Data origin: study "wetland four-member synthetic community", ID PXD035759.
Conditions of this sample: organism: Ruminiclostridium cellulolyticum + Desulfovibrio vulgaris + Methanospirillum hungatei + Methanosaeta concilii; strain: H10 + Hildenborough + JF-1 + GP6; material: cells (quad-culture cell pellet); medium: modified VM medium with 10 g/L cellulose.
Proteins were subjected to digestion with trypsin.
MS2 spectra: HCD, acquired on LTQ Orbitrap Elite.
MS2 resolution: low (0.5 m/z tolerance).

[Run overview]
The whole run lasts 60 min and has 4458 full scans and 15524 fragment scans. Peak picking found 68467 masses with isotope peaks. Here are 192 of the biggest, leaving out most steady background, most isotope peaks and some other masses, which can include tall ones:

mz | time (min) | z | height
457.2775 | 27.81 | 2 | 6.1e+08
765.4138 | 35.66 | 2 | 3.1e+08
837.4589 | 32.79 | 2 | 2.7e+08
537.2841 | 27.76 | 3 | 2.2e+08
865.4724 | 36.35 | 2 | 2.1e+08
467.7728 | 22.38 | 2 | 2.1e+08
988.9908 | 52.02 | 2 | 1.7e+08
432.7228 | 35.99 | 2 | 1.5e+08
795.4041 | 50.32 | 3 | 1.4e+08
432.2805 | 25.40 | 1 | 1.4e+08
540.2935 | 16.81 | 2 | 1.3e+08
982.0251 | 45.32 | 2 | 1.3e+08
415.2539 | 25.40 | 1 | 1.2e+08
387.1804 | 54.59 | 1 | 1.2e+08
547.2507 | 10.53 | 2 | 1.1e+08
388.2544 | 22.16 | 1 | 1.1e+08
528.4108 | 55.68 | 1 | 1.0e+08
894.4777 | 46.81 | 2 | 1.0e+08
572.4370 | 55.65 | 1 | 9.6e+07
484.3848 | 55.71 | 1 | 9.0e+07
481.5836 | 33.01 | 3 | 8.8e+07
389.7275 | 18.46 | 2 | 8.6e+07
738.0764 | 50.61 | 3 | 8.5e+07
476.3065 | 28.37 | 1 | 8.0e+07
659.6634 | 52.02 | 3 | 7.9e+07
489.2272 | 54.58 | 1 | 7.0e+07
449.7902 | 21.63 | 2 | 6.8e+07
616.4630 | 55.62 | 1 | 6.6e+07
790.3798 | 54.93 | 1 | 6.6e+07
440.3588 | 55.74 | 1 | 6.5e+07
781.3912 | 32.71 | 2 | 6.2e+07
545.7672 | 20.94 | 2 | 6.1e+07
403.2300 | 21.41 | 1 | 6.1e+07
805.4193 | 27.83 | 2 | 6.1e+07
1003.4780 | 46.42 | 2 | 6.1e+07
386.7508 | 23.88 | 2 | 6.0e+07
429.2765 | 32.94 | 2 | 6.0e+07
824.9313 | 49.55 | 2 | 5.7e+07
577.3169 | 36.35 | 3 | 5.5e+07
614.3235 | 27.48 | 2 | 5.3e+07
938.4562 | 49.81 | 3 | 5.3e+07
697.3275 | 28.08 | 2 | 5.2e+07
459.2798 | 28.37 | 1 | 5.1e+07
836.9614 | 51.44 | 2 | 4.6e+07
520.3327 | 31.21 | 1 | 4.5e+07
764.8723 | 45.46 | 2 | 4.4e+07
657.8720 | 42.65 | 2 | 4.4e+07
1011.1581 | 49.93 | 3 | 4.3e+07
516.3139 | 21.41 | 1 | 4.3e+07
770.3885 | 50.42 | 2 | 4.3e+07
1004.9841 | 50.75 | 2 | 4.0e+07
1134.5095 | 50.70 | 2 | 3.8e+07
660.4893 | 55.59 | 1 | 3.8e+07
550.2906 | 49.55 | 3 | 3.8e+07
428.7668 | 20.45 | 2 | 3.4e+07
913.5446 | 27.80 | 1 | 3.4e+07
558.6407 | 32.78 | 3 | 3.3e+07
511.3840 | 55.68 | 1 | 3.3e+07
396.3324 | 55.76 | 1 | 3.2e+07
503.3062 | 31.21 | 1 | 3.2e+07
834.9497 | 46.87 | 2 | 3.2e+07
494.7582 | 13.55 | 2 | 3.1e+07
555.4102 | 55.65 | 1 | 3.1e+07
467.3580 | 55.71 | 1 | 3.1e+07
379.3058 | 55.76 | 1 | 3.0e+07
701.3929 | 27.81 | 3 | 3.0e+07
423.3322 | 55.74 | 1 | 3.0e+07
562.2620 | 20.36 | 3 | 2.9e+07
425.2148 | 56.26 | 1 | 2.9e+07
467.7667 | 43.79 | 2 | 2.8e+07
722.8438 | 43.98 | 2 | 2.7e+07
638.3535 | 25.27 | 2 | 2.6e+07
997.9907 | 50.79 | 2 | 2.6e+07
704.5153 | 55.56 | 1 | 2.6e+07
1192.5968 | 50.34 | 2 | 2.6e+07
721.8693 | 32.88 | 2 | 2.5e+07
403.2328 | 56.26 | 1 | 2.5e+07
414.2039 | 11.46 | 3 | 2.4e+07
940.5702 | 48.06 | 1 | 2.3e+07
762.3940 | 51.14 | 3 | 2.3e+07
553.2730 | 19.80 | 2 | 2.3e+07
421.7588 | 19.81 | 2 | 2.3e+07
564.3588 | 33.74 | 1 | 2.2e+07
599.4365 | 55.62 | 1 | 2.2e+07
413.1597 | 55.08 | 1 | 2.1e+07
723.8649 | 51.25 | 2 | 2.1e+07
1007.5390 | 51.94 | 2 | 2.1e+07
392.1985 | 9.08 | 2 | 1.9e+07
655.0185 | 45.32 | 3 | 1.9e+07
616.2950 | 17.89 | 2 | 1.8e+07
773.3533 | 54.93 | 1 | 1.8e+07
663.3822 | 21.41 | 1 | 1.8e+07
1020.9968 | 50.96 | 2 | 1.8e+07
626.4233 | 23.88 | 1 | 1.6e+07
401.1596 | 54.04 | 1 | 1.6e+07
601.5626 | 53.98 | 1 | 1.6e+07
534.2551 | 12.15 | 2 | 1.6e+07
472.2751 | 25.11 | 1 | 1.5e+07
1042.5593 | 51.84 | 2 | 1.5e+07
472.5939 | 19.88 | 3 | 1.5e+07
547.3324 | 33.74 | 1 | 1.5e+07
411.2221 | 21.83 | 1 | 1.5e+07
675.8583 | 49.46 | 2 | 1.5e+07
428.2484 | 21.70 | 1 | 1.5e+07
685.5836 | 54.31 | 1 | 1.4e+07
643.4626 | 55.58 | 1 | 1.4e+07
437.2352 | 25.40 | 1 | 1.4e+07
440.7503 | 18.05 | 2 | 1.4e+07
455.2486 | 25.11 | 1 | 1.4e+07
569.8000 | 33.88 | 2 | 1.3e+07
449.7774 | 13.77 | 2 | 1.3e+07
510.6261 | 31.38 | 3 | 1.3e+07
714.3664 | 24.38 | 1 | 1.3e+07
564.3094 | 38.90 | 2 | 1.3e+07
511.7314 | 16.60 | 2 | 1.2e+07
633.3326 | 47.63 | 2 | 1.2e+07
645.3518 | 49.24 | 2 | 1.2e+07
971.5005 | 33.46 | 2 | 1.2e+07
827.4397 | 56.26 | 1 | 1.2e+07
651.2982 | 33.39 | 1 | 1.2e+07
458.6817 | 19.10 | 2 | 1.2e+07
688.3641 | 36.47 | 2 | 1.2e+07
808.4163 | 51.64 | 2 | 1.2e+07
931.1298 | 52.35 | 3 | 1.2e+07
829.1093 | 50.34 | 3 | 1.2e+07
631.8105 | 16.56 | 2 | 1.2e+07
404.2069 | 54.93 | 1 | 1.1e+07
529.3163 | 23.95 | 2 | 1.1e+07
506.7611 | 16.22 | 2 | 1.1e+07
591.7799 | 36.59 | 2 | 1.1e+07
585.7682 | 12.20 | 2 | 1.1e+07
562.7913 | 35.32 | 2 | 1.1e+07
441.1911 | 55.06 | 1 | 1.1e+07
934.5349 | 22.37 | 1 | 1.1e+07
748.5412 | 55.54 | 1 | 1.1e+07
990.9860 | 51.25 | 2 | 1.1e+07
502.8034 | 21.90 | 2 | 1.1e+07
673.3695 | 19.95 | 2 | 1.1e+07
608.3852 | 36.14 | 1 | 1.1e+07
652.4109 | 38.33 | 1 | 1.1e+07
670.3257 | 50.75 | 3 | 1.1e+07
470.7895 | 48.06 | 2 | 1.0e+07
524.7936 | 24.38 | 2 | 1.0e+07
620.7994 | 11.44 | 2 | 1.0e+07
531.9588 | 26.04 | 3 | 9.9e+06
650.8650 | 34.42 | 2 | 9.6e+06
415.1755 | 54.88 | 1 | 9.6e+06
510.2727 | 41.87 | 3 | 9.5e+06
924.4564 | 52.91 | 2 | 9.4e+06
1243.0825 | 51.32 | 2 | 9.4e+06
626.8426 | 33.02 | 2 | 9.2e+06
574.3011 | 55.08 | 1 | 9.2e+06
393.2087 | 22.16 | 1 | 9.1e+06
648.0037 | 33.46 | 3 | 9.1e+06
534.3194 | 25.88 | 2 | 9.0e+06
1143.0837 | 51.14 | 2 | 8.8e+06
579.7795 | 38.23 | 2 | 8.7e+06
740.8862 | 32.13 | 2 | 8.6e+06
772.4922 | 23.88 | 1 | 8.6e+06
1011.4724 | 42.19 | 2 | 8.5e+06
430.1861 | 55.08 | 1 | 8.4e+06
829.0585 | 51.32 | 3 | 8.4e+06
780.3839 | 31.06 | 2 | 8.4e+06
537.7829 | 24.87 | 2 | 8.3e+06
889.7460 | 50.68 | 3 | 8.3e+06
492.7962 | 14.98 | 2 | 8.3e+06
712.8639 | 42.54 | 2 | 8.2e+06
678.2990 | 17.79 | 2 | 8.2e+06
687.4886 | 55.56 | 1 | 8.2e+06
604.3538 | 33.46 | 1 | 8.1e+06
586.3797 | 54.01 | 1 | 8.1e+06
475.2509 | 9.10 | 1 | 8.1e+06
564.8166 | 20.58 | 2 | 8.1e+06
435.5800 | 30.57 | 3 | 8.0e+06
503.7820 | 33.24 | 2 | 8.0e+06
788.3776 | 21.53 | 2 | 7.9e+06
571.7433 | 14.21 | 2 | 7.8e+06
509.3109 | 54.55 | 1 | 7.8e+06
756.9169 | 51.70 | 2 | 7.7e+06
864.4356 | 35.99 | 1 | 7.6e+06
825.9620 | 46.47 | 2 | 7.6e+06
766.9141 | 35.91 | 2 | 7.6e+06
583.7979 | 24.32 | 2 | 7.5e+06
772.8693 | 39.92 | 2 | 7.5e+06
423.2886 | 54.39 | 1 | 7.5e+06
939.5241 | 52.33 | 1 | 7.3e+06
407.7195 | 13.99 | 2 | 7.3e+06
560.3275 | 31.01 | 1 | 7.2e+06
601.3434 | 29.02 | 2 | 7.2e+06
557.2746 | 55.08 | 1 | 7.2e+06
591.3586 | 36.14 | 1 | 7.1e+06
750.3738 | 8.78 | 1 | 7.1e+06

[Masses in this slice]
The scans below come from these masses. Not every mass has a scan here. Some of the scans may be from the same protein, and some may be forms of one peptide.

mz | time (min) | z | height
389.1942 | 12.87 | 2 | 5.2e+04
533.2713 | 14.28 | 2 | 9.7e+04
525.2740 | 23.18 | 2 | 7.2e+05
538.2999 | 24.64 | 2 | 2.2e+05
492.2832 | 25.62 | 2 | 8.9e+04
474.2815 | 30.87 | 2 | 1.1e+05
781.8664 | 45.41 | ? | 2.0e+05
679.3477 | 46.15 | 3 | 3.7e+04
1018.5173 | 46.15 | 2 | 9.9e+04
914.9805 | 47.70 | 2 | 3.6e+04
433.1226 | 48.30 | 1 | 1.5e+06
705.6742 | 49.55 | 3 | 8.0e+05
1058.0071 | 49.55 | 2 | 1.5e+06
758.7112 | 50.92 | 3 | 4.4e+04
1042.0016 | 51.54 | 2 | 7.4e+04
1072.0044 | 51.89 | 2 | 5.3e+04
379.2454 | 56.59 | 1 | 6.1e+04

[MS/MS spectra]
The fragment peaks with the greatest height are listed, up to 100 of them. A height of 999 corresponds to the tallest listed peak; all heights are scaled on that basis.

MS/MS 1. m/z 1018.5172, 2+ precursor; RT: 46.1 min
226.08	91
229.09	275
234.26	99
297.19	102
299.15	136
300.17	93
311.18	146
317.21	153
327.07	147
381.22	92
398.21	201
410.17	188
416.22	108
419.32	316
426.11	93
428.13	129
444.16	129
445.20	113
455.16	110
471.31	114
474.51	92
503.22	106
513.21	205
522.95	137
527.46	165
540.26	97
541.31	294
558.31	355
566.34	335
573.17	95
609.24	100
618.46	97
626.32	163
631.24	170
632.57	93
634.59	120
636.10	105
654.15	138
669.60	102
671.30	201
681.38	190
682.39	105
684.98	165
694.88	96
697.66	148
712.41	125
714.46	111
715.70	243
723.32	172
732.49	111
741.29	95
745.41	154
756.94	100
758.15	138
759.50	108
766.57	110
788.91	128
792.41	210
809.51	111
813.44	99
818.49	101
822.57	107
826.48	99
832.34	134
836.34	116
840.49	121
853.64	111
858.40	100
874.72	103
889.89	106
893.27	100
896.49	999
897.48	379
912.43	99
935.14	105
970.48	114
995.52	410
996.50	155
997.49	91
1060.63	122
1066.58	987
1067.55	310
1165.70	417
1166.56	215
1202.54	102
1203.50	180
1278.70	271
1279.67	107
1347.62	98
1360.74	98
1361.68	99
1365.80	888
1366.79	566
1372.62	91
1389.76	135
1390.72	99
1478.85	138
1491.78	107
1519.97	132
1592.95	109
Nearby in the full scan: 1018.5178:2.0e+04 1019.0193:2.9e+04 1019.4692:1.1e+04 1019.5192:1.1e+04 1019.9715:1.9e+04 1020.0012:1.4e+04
Peptide matches:
  LSENNISLVAVSQDFGQSK (firm, 98%)
Source protein: Resolvase domain protein (Ccel_3078, B8I938)
Labelled peaks:
234.26	y2 +SK
419.32	y4 +GQ
566.34	y5 +F
681.38	y6 +D
809.51	y7 +Q
896.49	y8 +S
995.52	y9 +V
1066.58	y10 +A
1165.70	y11 +V
1278.70	y12 +L
1365.80	y13 +S
1478.85	y14 +I
1592.95	y15 +N
444.16	b4
558.31	b5 +N
671.30	b6 +I
970.48	b9 +SLV
792.41	y7-NH3
540.26	b5-H2O
541.31	b5-NH3
741.29	b7-NH3
416.22	a4
682.39	y6 iso1
897.48	y8 iso1
996.50	y9 iso1
1067.55	y10 iso1
1166.56	y11 iso1
1279.67	y12 iso1
1366.79	y13 iso1

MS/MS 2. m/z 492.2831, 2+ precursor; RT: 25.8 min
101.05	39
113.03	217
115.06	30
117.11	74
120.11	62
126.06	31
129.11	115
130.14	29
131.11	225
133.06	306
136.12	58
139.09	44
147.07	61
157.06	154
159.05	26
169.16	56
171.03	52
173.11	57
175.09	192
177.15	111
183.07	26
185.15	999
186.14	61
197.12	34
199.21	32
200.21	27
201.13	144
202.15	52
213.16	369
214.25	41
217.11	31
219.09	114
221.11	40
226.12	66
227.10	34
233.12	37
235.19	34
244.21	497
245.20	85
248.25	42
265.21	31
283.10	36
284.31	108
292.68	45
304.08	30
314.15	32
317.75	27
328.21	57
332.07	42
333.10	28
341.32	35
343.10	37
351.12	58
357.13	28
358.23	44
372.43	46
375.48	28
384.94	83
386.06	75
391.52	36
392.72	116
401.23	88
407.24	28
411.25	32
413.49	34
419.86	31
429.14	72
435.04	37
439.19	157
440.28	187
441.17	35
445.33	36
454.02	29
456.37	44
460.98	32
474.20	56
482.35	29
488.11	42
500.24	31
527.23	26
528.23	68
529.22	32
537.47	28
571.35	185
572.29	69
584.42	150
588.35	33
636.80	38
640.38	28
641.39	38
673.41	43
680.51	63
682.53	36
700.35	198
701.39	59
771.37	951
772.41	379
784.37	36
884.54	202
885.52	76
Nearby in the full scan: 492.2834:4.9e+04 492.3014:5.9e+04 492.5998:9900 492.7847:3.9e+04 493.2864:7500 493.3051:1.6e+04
Peptide matches:
  VLAEMPVPK (firm, 99%)
Source protein: Resolvase domain protein (Ccel_3078, B8I938)
Labelled peaks:
147.07	y1 +K
244.21	y2 +P
440.28	y4 +PV
571.35	y5 +M
700.35	y6 +E
771.37	y7 +A
884.54	y8 +L
213.16	b2 +VL
284.31	b3 +A
641.39	b6 +EMP
129.11	y1-H2O
226.12	y2-H2O
185.15	a2
441.17	y4 iso1
572.29	y5 iso1
701.39	y6 iso1
772.41	y7 iso1
885.52	y8 iso1

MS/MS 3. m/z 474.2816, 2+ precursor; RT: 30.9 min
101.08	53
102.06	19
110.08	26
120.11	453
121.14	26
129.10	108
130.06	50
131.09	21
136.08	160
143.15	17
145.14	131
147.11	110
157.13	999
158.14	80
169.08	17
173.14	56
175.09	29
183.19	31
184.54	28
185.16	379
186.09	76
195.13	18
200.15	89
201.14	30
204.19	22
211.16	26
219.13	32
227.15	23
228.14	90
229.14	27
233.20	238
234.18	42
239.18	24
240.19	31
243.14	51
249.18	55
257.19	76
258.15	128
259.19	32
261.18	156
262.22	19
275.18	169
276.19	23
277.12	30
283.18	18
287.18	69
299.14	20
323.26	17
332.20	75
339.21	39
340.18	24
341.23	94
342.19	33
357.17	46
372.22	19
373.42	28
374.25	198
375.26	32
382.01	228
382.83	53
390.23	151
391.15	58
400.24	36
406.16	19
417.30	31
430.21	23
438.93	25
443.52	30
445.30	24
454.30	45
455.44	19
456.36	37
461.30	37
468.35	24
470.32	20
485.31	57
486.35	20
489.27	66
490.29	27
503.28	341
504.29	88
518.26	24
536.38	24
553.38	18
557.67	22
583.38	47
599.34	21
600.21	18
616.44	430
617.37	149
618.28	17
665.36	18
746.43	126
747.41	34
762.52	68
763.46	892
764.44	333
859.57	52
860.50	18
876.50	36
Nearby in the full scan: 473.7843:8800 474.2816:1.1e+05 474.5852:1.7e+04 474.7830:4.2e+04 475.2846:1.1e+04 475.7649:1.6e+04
Peptide matches:
  ALFLEVQK (firm, 99%)
Source protein: Resolvase domain protein (Ccel_3078, B8I938)
Labelled peaks:
147.11	y1 +K
275.18	y2 +Q
374.25	y3 +V
503.28	y4 +E
616.44	y5 +L
763.46	y6 +F
876.50	y7 +L
185.16	b2 +AL
332.20	b3 +F
445.30	b4 +L
129.10	y1-H2O
257.19	y2-H2O
258.15	y2-NH3
485.31	y4-H2O
599.34	y5-NH3
746.43	y6-NH3
157.13	a2
417.30	a4
120.11	imm. F
375.26	y3 iso1
504.29	y4 iso1
617.37	y5 iso1
747.41	y6-NH3 iso1
764.44	y6 iso1

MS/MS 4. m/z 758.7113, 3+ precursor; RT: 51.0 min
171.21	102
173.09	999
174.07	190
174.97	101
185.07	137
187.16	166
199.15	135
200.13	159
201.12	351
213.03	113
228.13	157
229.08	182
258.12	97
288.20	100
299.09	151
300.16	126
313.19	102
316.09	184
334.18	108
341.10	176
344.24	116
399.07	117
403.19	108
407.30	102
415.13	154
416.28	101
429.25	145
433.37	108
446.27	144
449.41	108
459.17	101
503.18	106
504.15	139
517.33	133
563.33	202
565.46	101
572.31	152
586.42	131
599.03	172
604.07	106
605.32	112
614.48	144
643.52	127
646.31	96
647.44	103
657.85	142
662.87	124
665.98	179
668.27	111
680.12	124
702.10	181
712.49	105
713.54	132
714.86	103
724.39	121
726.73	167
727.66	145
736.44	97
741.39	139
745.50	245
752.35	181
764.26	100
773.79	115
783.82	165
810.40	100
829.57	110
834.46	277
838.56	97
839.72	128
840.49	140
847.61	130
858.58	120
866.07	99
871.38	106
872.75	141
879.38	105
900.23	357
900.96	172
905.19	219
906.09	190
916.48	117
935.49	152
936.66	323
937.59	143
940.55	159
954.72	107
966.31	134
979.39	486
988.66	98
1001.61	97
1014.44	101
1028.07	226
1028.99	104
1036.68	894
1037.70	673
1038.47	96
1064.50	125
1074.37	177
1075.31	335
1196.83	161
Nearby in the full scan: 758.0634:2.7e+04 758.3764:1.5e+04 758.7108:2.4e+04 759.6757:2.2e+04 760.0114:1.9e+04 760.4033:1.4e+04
Peptide matches:
  SLDSAMTLQEIEDIYRPYK via the M+2 peak (firm, 99%)
Source protein: RNA binding S1 domain protein (Ccel_0354, B8I5S2)
Labelled peaks:
407.30	y3 +PYK
563.33	y4 +R
599.03	y9(2+)
783.82	y12(2+) +LQE
834.46	y13(2+) +T
900.23	y14(2+) +M
935.49	y15(2+) +A
979.39	y16(2+) +S
1036.68	y17(2+) +D
201.12	b2 +SL
316.09	b3 +D
403.19	b4 +S
605.32	b6 +AM
173.09	a2
288.20	a3
752.35	p-H2O(3+)

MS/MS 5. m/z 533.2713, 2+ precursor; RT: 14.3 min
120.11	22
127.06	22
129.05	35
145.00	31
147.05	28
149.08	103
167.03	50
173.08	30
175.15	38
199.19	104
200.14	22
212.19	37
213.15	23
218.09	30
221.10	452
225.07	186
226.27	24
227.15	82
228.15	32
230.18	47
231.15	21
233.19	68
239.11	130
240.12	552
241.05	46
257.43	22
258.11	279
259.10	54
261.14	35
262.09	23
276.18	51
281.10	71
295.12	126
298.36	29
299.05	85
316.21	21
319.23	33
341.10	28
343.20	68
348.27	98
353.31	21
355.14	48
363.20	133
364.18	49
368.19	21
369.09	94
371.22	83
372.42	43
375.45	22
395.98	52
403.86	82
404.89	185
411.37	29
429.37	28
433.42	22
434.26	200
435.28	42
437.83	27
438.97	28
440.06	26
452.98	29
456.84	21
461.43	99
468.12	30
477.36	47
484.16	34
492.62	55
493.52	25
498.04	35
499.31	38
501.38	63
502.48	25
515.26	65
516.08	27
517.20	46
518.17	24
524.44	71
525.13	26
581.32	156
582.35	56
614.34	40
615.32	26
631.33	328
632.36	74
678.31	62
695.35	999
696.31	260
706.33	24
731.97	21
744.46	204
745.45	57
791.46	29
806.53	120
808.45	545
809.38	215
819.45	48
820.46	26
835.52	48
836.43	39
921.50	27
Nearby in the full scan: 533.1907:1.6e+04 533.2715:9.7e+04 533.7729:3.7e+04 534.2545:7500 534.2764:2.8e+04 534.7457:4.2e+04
Peptide matches:
  GSIINM[Oxidation]ASTR (firm, 99%)
Source protein: Short-chain dehydrogenase/reductase SDR (Ccel_1173, B8I030)
Labelled peaks:
175.15	y1 +R
276.18	y2 +T
363.20	y3 +S
434.26	y4 +A
581.32	y5 +M[Oxidation]
695.35	y6 +N
348.27	y6(2+)
808.45	y7 +I
404.89	y7(2+)
921.50	y8 +I
461.43	y8(2+)
145.00	b2 +GS
258.11	b3 +I
371.22	b4 +I
678.31	y6-NH3
127.06	b2-H2O
240.12	b3-H2O
353.31	b4-H2O
614.34	b6-H2O
230.18	a3
435.28	y4 iso1
582.35	y5 iso1
696.31	y6 iso1
809.38	y7 iso1

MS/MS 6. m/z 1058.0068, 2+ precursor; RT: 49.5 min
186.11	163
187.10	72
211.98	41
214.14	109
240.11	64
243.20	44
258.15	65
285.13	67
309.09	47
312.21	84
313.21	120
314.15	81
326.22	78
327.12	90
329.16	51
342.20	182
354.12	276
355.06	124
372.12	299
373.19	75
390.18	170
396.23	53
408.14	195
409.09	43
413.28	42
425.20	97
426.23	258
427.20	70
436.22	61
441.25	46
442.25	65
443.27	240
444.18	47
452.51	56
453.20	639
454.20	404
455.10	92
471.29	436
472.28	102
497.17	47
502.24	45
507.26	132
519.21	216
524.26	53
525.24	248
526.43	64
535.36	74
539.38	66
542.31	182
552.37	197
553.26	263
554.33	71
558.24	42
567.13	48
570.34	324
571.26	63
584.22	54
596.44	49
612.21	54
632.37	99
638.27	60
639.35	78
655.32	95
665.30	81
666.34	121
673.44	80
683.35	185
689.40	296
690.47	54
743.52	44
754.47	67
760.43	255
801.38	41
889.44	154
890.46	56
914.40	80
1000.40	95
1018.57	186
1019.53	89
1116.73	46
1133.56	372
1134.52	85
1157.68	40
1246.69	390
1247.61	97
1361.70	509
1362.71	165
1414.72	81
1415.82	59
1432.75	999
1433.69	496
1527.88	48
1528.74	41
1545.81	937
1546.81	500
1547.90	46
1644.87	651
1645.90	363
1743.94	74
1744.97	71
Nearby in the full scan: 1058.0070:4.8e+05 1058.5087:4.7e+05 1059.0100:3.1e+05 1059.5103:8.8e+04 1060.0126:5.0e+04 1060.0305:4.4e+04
Peptide matches:
  EGANVVIADIDEEAGLENEK (firm, 99%)
Source protein: Short-chain dehydrogenase/reductase SDR (Ccel_1173, B8I030)
Labelled peaks:
390.18	y3 +NEK
519.21	y4 +E
632.37	y5 +L
689.40	y6 +G
760.43	y7 +A
889.44	y8 +E
1018.57	y9 +E
1133.56	y10 +D
1246.69	y11 +I
1361.70	y12 +D
1432.75	y13 +A
1545.81	y14 +I
1644.87	y15 +V
1743.94	y16 +V
187.10	b2 +EG
258.15	b3 +A
372.12	b4 +N
471.29	b5 +V
570.34	b6 +V
683.35	b7 +I
754.47	b8 +A
502.24	y4-NH3
743.52	y7-NH3
1414.72	y13-H2O
1527.88	y14-H2O
240.11	b3-H2O
354.12	b4-H2O
453.20	b5-H2O
552.37	b6-H2O
553.26	b6-NH3
665.30	b7-H2O
666.34	b7-NH3
443.27	a5
542.31	a6
472.28	b5 iso1
554.33	b6-NH3 iso1
571.26	b6 iso1
690.47	y6 iso1
890.46	y8 iso1
1019.53	y9 iso1
1134.52	y10 iso1
1247.61	y11 iso1
1362.71	y12 iso1
1415.82	y13-H2O iso1
1433.69	y13 iso1
1546.81	y14 iso1
1645.90	y15 iso1
1744.97	y16 iso1

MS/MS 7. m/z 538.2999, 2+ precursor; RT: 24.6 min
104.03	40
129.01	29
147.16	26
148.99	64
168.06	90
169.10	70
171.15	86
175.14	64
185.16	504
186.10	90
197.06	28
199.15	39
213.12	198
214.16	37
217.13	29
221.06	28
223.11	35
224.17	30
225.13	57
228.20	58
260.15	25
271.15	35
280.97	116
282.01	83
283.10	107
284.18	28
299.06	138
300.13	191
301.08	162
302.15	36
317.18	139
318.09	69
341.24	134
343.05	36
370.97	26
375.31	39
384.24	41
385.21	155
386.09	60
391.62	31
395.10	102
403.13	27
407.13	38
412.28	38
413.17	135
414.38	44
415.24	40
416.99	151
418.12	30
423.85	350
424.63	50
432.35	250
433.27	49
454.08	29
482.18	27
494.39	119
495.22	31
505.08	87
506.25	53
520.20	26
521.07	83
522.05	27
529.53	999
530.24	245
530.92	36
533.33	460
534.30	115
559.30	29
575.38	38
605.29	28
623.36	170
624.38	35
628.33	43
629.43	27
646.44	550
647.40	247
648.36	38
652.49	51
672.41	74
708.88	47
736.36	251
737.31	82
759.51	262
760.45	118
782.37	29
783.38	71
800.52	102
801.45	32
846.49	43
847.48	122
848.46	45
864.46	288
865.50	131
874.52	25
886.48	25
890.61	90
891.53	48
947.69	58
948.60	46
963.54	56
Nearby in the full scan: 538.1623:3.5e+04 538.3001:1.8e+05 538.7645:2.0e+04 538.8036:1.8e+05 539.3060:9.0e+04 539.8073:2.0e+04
Peptide matches:
  QGMILTGTVR (firm, 99%)
Source protein: RNA binding S1 domain protein (Ccel_0354, B8I5S2)
Labelled peaks:
175.14	y1 +R
375.31	y3 +TV
432.35	y4 +G
533.33	y5 +T
646.44	y6 +L
759.51	y7 +I
890.61	y8 +M
186.10	b2 +QG
317.18	b3 +M
168.06	b2-H2O
299.06	b3-H2O
300.13	b3-NH3
412.28	b4-H2O
413.17	b4-NH3
529.53	p-H2O(2+)
104.03	imm. M
433.27	y4 iso1
534.30	y5 iso1
647.40	y6 iso1
760.45	y7 iso1
891.53	y8 iso1

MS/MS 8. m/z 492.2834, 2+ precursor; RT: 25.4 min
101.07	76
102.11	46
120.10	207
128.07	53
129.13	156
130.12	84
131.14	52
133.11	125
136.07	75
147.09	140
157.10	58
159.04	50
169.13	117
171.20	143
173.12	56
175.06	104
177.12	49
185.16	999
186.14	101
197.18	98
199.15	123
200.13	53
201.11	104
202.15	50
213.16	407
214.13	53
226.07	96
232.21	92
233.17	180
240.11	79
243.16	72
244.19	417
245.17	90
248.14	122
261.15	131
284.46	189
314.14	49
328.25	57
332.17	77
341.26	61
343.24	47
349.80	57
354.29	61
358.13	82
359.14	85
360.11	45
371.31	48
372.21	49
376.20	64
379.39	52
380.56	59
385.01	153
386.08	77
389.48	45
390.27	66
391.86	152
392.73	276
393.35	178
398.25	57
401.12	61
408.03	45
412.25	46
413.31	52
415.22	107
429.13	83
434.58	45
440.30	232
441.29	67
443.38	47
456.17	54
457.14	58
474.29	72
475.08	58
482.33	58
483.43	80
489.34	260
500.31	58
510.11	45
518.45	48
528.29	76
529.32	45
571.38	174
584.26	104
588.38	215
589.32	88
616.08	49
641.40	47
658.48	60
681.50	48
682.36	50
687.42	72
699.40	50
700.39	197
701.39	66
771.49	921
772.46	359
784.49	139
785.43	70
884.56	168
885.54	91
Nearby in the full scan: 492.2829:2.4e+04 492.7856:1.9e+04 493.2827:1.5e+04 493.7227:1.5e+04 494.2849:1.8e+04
The same precursor as scan 2 and at about the same time. The peaks in common include scan 2's b6, y1, y2, y4, y5, y6, y7 and y8.
Peptide matches:
  VLAEMPVPK (firm, 99%)
Source protein: Resolvase domain protein (Ccel_3078, B8I938)
Labelled peaks:
147.09	y1 +K
244.19	y2 +P
343.24	y3 +V
440.30	y4 +P
571.38	y5 +M
700.39	y6 +E
771.49	y7 +A
884.56	y8 +L
213.16	b2 +VL
413.31	b4 +AE
641.40	b6 +MP
129.13	y1-H2O
682.36	y6-H2O
185.16	a2
483.43	p-H2O(2+)
441.29	y4 iso1
701.39	y6 iso1
772.46	y7 iso1
885.54	y8 iso1

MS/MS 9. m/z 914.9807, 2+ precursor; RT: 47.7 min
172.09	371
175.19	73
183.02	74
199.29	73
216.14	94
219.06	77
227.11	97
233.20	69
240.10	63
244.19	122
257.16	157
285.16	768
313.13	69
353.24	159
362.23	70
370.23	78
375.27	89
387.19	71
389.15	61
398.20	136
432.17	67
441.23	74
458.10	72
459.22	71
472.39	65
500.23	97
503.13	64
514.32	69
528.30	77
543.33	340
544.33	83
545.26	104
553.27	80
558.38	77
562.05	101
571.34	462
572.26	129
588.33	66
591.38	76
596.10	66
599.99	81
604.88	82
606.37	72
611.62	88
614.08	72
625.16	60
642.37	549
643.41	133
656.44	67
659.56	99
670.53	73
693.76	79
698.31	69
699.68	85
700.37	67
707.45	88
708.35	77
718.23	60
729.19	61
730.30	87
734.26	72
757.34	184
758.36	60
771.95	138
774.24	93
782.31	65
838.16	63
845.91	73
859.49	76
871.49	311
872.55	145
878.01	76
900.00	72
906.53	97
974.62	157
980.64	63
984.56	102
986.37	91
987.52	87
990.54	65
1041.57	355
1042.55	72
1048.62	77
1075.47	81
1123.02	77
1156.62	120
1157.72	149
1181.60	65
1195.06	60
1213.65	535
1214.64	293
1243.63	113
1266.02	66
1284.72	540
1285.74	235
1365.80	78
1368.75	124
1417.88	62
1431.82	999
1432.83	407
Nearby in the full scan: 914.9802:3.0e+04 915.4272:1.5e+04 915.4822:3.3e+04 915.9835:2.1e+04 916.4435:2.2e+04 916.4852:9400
Peptide matches:
  GNLIFAGDGINDAPVLSR (firm, 99%)
Source protein: Cd(2+)-exporting ATPase (Ccel_0234, B8I541)
Labelled peaks:
175.19	y1 +R
375.27	y3 +LS
571.34	y5 +PV
642.37	y6 +A
757.34	y7 +D
871.49	y8 +N
984.56	y9 +I
1041.57	y10 +G
1156.62	y11 +D
1213.65	y12 +G
1284.72	y13 +A
1431.82	y14 +F
172.09	b2 +GN
285.16	b3 +L
398.20	b4 +I
545.26	b5 +F
244.19	y2-H2O
553.27	y5-H2O
707.45	y14-H2O(2+)
528.30	b5-NH3
656.44	b7-NH3
257.16	a3
370.23	a4
588.33	a6
572.26	y5 iso1
643.41	y6 iso1
758.36	y7 iso1
872.55	y8 iso1
1042.55	y10 iso1
1214.64	y12 iso1
1285.74	y13 iso1
1432.83	y14 iso1

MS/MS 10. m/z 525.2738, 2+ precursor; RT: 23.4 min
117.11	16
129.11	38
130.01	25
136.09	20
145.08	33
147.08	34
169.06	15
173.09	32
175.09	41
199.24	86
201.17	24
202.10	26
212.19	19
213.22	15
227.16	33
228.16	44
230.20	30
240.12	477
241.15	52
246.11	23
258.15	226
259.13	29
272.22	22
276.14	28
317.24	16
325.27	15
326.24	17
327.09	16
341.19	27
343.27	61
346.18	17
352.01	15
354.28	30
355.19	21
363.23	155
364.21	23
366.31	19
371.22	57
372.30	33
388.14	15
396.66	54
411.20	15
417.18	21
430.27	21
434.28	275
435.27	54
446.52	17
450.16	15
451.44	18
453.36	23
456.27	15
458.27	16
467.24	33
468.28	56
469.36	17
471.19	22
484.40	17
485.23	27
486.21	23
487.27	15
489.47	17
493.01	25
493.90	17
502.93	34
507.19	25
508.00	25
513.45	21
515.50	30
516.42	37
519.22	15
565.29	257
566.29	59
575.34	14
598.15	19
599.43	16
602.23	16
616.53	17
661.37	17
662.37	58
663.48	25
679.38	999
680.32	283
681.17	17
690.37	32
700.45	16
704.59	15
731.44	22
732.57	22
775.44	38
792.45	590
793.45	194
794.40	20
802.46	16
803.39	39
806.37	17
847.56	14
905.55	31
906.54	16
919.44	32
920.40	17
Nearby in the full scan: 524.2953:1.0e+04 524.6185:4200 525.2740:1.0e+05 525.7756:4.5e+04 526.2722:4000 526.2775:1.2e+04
Compared with scan 5, this peptide measures about 15.99 Da lighter. The peaks in common include scan 5's b2, b3, b4, y1, y2, y3 and y4. Shifted by that mass: that scan's y5 to 565.29, y6 to 679.38, y7 to 792.45, y8 to 905.55.
Peptide matches:
  GSIINMASTR (firm, 99%)
Source protein: Short-chain dehydrogenase/reductase SDR (Ccel_1173, B8I030)
Labelled peaks:
175.09	y1 +R
276.14	y2 +T
363.23	y3 +S
434.28	y4 +A
565.29	y5 +M
679.38	y6 +N
792.45	y7 +I
905.55	y8 +I
145.08	b2 +GS
258.15	b3 +I
371.22	b4 +I
485.23	b5 +N
417.18	y4-NH3
662.37	y6-NH3
775.44	y7-NH3
240.12	b3-H2O
467.24	b5-H2O
468.28	b5-NH3
230.20	a3
343.27	a4
364.21	y3 iso1
435.27	y4 iso1
469.36	b5-NH3 iso1
566.29	y5 iso1
663.48	y6-NH3 iso1
680.32	y6 iso1
793.45	y7 iso1
906.54	y8 iso1

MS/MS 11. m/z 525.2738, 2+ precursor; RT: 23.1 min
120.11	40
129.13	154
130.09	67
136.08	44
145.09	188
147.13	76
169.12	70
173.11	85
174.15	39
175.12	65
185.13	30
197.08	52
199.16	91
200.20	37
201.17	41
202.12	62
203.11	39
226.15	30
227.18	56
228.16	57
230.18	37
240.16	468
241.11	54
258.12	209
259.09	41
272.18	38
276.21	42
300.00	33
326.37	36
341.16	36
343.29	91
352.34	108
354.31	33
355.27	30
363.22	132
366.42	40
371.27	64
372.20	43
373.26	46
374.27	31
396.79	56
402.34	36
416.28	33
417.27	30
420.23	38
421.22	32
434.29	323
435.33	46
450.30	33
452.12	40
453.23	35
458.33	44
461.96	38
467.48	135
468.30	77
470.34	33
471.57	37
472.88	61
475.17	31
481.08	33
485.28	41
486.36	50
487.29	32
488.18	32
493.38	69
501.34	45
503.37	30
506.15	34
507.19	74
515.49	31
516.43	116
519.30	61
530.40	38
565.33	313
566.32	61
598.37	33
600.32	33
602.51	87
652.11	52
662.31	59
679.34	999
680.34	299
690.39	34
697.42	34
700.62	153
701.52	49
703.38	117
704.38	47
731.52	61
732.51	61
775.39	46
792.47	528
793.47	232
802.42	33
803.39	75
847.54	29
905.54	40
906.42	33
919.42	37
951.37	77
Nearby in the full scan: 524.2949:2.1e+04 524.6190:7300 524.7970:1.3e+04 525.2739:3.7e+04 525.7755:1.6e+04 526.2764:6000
The same precursor as scan 10 and at about the same time. Shared peaks include that scan's y1, y2, y3, y4, y5, y6, y7 and y8.
Peptide matches:
  GSIINMASTR (firm, 99%)
Source protein: Short-chain dehydrogenase/reductase SDR (Ccel_1173, B8I030)
Labelled peaks:
175.12	y1 +R
276.21	y2 +T
363.22	y3 +S
434.29	y4 +A
565.33	y5 +M
679.34	y6 +N
792.47	y7 +I
905.54	y8 +I
145.09	b2 +GS
258.12	b3 +I
371.27	b4 +I
485.28	b5 +N
416.28	y4-H2O
662.31	y6-NH3
775.39	y7-NH3
240.16	b3-H2O
598.37	b6-H2O
230.18	a3
343.29	a4
516.43	p-H2O(2+)
435.33	y4 iso1
566.32	y5 iso1
680.34	y6 iso1
793.47	y7 iso1

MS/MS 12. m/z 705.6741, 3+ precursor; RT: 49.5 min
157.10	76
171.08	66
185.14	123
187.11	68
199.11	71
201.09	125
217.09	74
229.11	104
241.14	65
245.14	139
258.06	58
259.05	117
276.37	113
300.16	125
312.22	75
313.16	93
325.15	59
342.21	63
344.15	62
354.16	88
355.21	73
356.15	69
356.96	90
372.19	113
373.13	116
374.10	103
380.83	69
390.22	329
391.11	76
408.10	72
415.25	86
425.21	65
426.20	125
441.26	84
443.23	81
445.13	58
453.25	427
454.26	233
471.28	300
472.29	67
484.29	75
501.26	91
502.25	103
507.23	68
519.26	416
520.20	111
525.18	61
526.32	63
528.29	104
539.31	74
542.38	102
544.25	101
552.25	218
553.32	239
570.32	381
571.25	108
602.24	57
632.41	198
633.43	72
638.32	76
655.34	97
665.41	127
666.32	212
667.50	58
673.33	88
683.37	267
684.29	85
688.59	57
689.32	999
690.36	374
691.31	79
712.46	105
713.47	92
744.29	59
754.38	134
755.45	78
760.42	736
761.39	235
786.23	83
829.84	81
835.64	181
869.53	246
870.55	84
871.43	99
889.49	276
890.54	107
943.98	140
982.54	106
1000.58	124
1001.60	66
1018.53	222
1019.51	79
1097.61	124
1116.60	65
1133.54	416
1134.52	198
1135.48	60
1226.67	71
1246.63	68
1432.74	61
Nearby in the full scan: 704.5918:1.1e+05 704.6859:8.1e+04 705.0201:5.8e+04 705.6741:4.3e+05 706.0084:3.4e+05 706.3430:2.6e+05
The same neutral mass as scan 6, at another charge and at about the same time. Shared peaks include that scan's y5, y6, y7, y8, y9, y10, y11 and y13.
Peptide matches:
  EGANVVIADIDEEAGLENEK (firm, 99%)
Source protein: Short-chain dehydrogenase/reductase SDR (Ccel_1173, B8I030)
Labelled peaks:
390.22	y3 +NEK
519.26	y4 +E
632.41	y5 +L
689.32	y6 +G
760.42	y7 +A
380.83	y7(2+)
889.49	y8 +E
1018.53	y9 +E
1133.54	y10 +D
1246.63	y11 +I
1432.74	y13 +AD
187.11	b2 +EG
258.06	b3 +A
372.19	b4 +N
471.28	b5 +V
570.32	b6 +V
683.37	b7 +I
754.38	b8 +A
869.53	b9 +D
982.54	b10 +I
1097.61	b11 +D
1226.67	b12 +E
501.26	y4-H2O
502.25	y4-NH3
871.43	y8-H2O
1000.58	y9-H2O
354.16	b4-H2O
453.25	b5-H2O
552.25	b6-H2O
553.32	b6-NH3
665.41	b7-H2O
666.32	b7-NH3
344.15	a4
443.23	a5
391.11	y3 iso1
472.29	b5 iso1
520.20	y4 iso1
571.25	b6 iso1
633.43	y5 iso1
667.50	b7-NH3 iso1
684.29	b7 iso1
690.36	y6 iso1
755.45	b8 iso1
761.39	y7 iso1
870.55	b9 iso1
890.54	y8 iso1
1001.60	y9-H2O iso1
1019.51	y9 iso1
1134.52	y10 iso1

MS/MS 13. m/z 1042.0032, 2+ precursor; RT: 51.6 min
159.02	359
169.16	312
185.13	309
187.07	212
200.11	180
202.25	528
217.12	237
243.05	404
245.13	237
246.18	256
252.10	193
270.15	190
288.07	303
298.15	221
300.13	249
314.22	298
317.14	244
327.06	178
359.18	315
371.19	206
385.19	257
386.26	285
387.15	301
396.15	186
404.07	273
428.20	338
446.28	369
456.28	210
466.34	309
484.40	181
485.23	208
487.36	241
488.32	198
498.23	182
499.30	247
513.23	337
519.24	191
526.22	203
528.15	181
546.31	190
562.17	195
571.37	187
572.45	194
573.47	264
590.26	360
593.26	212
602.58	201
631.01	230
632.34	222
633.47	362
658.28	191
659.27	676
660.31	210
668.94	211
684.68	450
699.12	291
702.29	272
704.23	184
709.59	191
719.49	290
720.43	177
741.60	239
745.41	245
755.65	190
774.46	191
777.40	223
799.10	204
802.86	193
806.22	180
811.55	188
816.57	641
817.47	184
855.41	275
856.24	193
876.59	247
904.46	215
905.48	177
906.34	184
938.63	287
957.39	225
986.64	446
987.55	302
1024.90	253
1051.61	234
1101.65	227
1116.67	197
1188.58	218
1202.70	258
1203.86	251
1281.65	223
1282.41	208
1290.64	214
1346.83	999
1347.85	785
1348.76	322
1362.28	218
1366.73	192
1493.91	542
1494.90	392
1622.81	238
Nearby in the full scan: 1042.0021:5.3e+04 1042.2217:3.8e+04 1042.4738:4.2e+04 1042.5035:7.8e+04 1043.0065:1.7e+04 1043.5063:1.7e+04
Peptide matches:
  NSDSWFGSSEGIALADSIVK (firm, 99%)
Source protein: cellulase (Ccel_1245, B8I0M6)
Labelled peaks:
246.18	y2 +VK
359.18	y3 +I
446.28	y4 +S
632.34	y6 +AD
745.41	y7 +L
816.57	y8 +A
986.64	y10 +GI
1202.70	y12 +SE
1346.83	y14 +GS
1493.91	y15 +F
202.25	b2 +NS
317.14	b3 +D
404.07	b4 +S
590.26	b5 +W
185.13	b2-NH3
300.13	b3-NH3
386.26	b4-H2O
387.15	b4-NH3
777.40	b7-NH3
159.02	imm. W
817.47	y8 iso1
987.55	y10 iso1
1347.85	y14 iso1
1494.90	y15 iso1

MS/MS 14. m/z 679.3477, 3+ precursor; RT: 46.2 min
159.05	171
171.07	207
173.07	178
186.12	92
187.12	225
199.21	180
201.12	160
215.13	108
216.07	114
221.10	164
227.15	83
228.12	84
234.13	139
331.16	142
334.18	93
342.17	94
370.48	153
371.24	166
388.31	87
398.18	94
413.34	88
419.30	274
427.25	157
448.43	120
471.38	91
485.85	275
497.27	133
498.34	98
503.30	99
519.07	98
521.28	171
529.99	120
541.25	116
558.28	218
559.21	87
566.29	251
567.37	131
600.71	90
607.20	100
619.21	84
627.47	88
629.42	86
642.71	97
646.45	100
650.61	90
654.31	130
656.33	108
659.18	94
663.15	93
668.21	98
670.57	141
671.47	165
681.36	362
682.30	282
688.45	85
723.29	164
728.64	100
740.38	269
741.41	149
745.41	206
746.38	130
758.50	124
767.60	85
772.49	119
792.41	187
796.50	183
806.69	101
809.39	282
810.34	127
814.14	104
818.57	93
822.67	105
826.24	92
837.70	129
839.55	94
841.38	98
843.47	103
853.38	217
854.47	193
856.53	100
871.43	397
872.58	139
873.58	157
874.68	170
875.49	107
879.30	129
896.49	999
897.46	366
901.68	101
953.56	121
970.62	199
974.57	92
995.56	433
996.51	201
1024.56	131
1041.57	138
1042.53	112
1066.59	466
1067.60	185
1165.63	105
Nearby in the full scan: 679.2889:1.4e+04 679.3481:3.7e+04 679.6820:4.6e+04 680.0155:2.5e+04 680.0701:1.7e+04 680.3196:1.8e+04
The same neutral mass as scan 1, at another charge and at about the same time. Shared peaks include scan 1's y4, y5, y6, y7, y8, y9, y10 and y11.
Peptide matches:
  LSENNISLVAVSQDFGQSK (firm, 99%)
Source protein: Resolvase domain protein (Ccel_3078, B8I938)
Labelled peaks:
234.13	y2 +SK
419.30	y4 +GQ
566.29	y5 +F
681.36	y6 +D
809.39	y7 +Q
896.49	y8 +S
995.56	y9 +V
1066.59	y10 +A
1165.63	y11 +V
201.12	b2 +LS
558.28	b5 +ENN
671.47	b6 +I
758.50	b7 +S
871.43	b8 +L
970.62	b9 +V
485.85	b9(2+)
1041.57	b10 +A
792.41	y7-NH3
427.25	b4-NH3
541.25	b5-NH3
654.31	b6-NH3
740.38	b7-H2O or y14(2+)
559.21	b5 iso1
810.34	y7 iso1
872.58	b8 iso1
897.46	y8 iso1
996.51	y9 iso1
1042.53	b10 iso1
1067.60	y10 iso1

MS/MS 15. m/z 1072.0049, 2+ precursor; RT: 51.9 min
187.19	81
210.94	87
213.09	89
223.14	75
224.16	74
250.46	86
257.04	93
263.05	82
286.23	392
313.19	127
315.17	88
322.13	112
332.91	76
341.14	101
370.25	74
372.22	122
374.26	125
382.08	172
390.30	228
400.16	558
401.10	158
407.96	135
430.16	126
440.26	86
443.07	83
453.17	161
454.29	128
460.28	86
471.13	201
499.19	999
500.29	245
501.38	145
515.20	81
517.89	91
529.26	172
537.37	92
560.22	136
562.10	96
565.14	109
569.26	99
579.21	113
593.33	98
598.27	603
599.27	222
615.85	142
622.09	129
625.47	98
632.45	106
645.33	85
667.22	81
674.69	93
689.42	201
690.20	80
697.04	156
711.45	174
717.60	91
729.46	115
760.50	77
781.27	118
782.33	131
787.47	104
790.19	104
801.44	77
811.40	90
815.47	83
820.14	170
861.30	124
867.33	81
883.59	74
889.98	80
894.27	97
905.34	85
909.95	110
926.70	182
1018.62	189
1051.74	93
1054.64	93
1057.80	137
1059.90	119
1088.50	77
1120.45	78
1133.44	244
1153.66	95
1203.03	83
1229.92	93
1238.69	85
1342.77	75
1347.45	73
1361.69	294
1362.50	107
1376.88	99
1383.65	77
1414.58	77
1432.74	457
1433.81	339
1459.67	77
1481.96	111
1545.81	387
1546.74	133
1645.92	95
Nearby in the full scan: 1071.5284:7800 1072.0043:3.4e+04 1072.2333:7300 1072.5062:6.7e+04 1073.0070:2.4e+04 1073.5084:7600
Against scan 12, the neutral mass is about 27.99 Da heavier. Shared peaks include that scan's y3, y5, y6, y7, y9, y10 and y13. Moved by the same mass: that scan's b3 to 286.23, b4 to 400.16, b5 to 499.19, b6 to 598.27, b7 to 711.45.
Peptide matches:
  [Formyl]-EGANVVIADIDEEAGLENEK (good, 90%)
Source protein: Short-chain dehydrogenase/reductase SDR (Ccel_1173, B8I030)
Labelled peaks:
390.30	y3 +NEK
632.45	y5 +LE
689.42	y6 +G
760.50	y7 +A
1018.62	y9 +EE
1133.44	y10 +D
1361.69	y12 +DI
1432.74	y13 +A
1545.81	y14 +I
286.23	b3 +[Formyl]-EGA
400.16	b4 +N
499.19	b5 +V
598.27	b6 +V
711.45	b7 +I
782.33	b8 +A
1383.65	b13
1414.58	y13-H2O
187.19	a2
372.22	a4 or y3-H2O
401.10	b4 iso1
500.29	b5 iso1
599.27	b6 iso1
1362.50	y12 iso1
1433.81	y13 iso1
1546.74	y14 iso1

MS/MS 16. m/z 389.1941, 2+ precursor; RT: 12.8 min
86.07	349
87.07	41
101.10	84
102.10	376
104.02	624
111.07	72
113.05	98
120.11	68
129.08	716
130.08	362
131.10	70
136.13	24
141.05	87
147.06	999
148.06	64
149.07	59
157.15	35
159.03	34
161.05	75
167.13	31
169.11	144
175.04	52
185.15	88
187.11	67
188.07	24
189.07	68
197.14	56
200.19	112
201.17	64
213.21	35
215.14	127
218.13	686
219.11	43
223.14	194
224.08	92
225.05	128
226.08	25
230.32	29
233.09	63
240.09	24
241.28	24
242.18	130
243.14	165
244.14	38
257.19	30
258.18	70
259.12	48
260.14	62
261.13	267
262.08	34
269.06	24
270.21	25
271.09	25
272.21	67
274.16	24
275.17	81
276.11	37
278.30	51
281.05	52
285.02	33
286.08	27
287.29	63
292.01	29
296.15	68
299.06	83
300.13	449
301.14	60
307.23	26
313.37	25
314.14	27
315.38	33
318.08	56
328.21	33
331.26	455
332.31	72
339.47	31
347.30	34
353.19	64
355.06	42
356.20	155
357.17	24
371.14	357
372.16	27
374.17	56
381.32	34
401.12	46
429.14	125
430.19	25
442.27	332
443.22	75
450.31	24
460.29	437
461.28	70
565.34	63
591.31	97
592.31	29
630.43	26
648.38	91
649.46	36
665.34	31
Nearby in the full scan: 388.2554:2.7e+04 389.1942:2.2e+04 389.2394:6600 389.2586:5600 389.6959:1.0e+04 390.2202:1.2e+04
Peptide matches:
  EGMELAK (firm, 99%)
Source protein: Universal stress protein (MCON_2642, F4BZI6, Methanothrix soehngenii)
Labelled peaks:
147.06	y1 +K
218.13	y2 +A
331.26	y3 +L
460.29	y4 +E
591.31	y5 +M
648.38	y6 +G
187.11	b2 +EG
318.08	b3 +M
129.08	y1-H2O
200.19	y2-H2O
169.11	b2-H2O
300.13	b3-H2O
429.14	b4-H2O
102.10	a1
159.03	a2
86.07	imm. L/I
104.02	imm. M
430.19	b4-H2O iso1
461.28	y4 iso1
592.31	y5 iso1
649.46	y6 iso1

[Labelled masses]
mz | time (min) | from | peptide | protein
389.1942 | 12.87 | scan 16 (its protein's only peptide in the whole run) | EGMELAK | Universal stress protein (F4BZI6) (rests on one peptide)
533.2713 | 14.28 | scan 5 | GSIINM[Oxidation]ASTR | Short-chain dehydrogenase/reductase SDR (B8I030)
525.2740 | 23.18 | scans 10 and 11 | GSIINMASTR | Short-chain dehydrogenase/reductase SDR (B8I030)
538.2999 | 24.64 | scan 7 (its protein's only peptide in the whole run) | QGMILTGTVR | RNA binding S1 domain protein (B8I5S2) (rests on one peptide)
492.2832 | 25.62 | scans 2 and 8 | VLAEMPVPK | Resolvase domain protein (B8I938)
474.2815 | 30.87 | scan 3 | ALFLEVQK | Resolvase domain protein (B8I938)
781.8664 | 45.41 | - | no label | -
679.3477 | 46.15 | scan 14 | LSENNISLVAVSQDFGQSK | Resolvase domain protein (B8I938)
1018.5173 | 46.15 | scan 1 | LSENNISLVAVSQDFGQSK | Resolvase domain protein (B8I938)
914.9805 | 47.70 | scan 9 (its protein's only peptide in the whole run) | GNLIFAGDGINDAPVLSR | Cd(2+)-exporting ATPase (B8I541) (rests on one peptide)
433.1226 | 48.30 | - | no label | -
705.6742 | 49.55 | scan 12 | EGANVVIADIDEEAGLENEK | Short-chain dehydrogenase/reductase SDR (B8I030)
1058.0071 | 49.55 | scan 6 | EGANVVIADIDEEAGLENEK | Short-chain dehydrogenase/reductase SDR (B8I030)
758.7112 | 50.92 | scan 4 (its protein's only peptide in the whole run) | SLDSAMTLQEIEDIYRPYK via the M+2 peak | RNA binding S1 domain protein (B8I5S2) (rests on one peptide)
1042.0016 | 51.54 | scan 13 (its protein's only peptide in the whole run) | NSDSWFGSSEGIALADSIVK | cellulase (B8I0M6) (rests on one peptide)
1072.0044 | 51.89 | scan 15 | [Formyl]-EGANVVIADIDEEAGLENEK | Short-chain dehydrogenase/reductase SDR (B8I030)
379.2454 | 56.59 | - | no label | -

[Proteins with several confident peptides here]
- Scans 1, 2, 3, 8 and 14: 3 peptides of Resolvase domain protein (Ccel_3078, B8I938). These scans cover residues 99-117, 264-271 and 417-425 of its 482 residues.
- Scans 4 and 7: 2 peptides of RNA binding S1 domain protein (Ccel_0354, B8I5S2). These scans cover residues 88-106 and 645-654 of its 718 residues.
- Scans 5, 6, 10, 11, 12 and 15: 2 peptides of Short-chain dehydrogenase/reductase SDR (Ccel_1173, B8I030). These scans cover residues 29-48 and 135-144 of its 256 residues.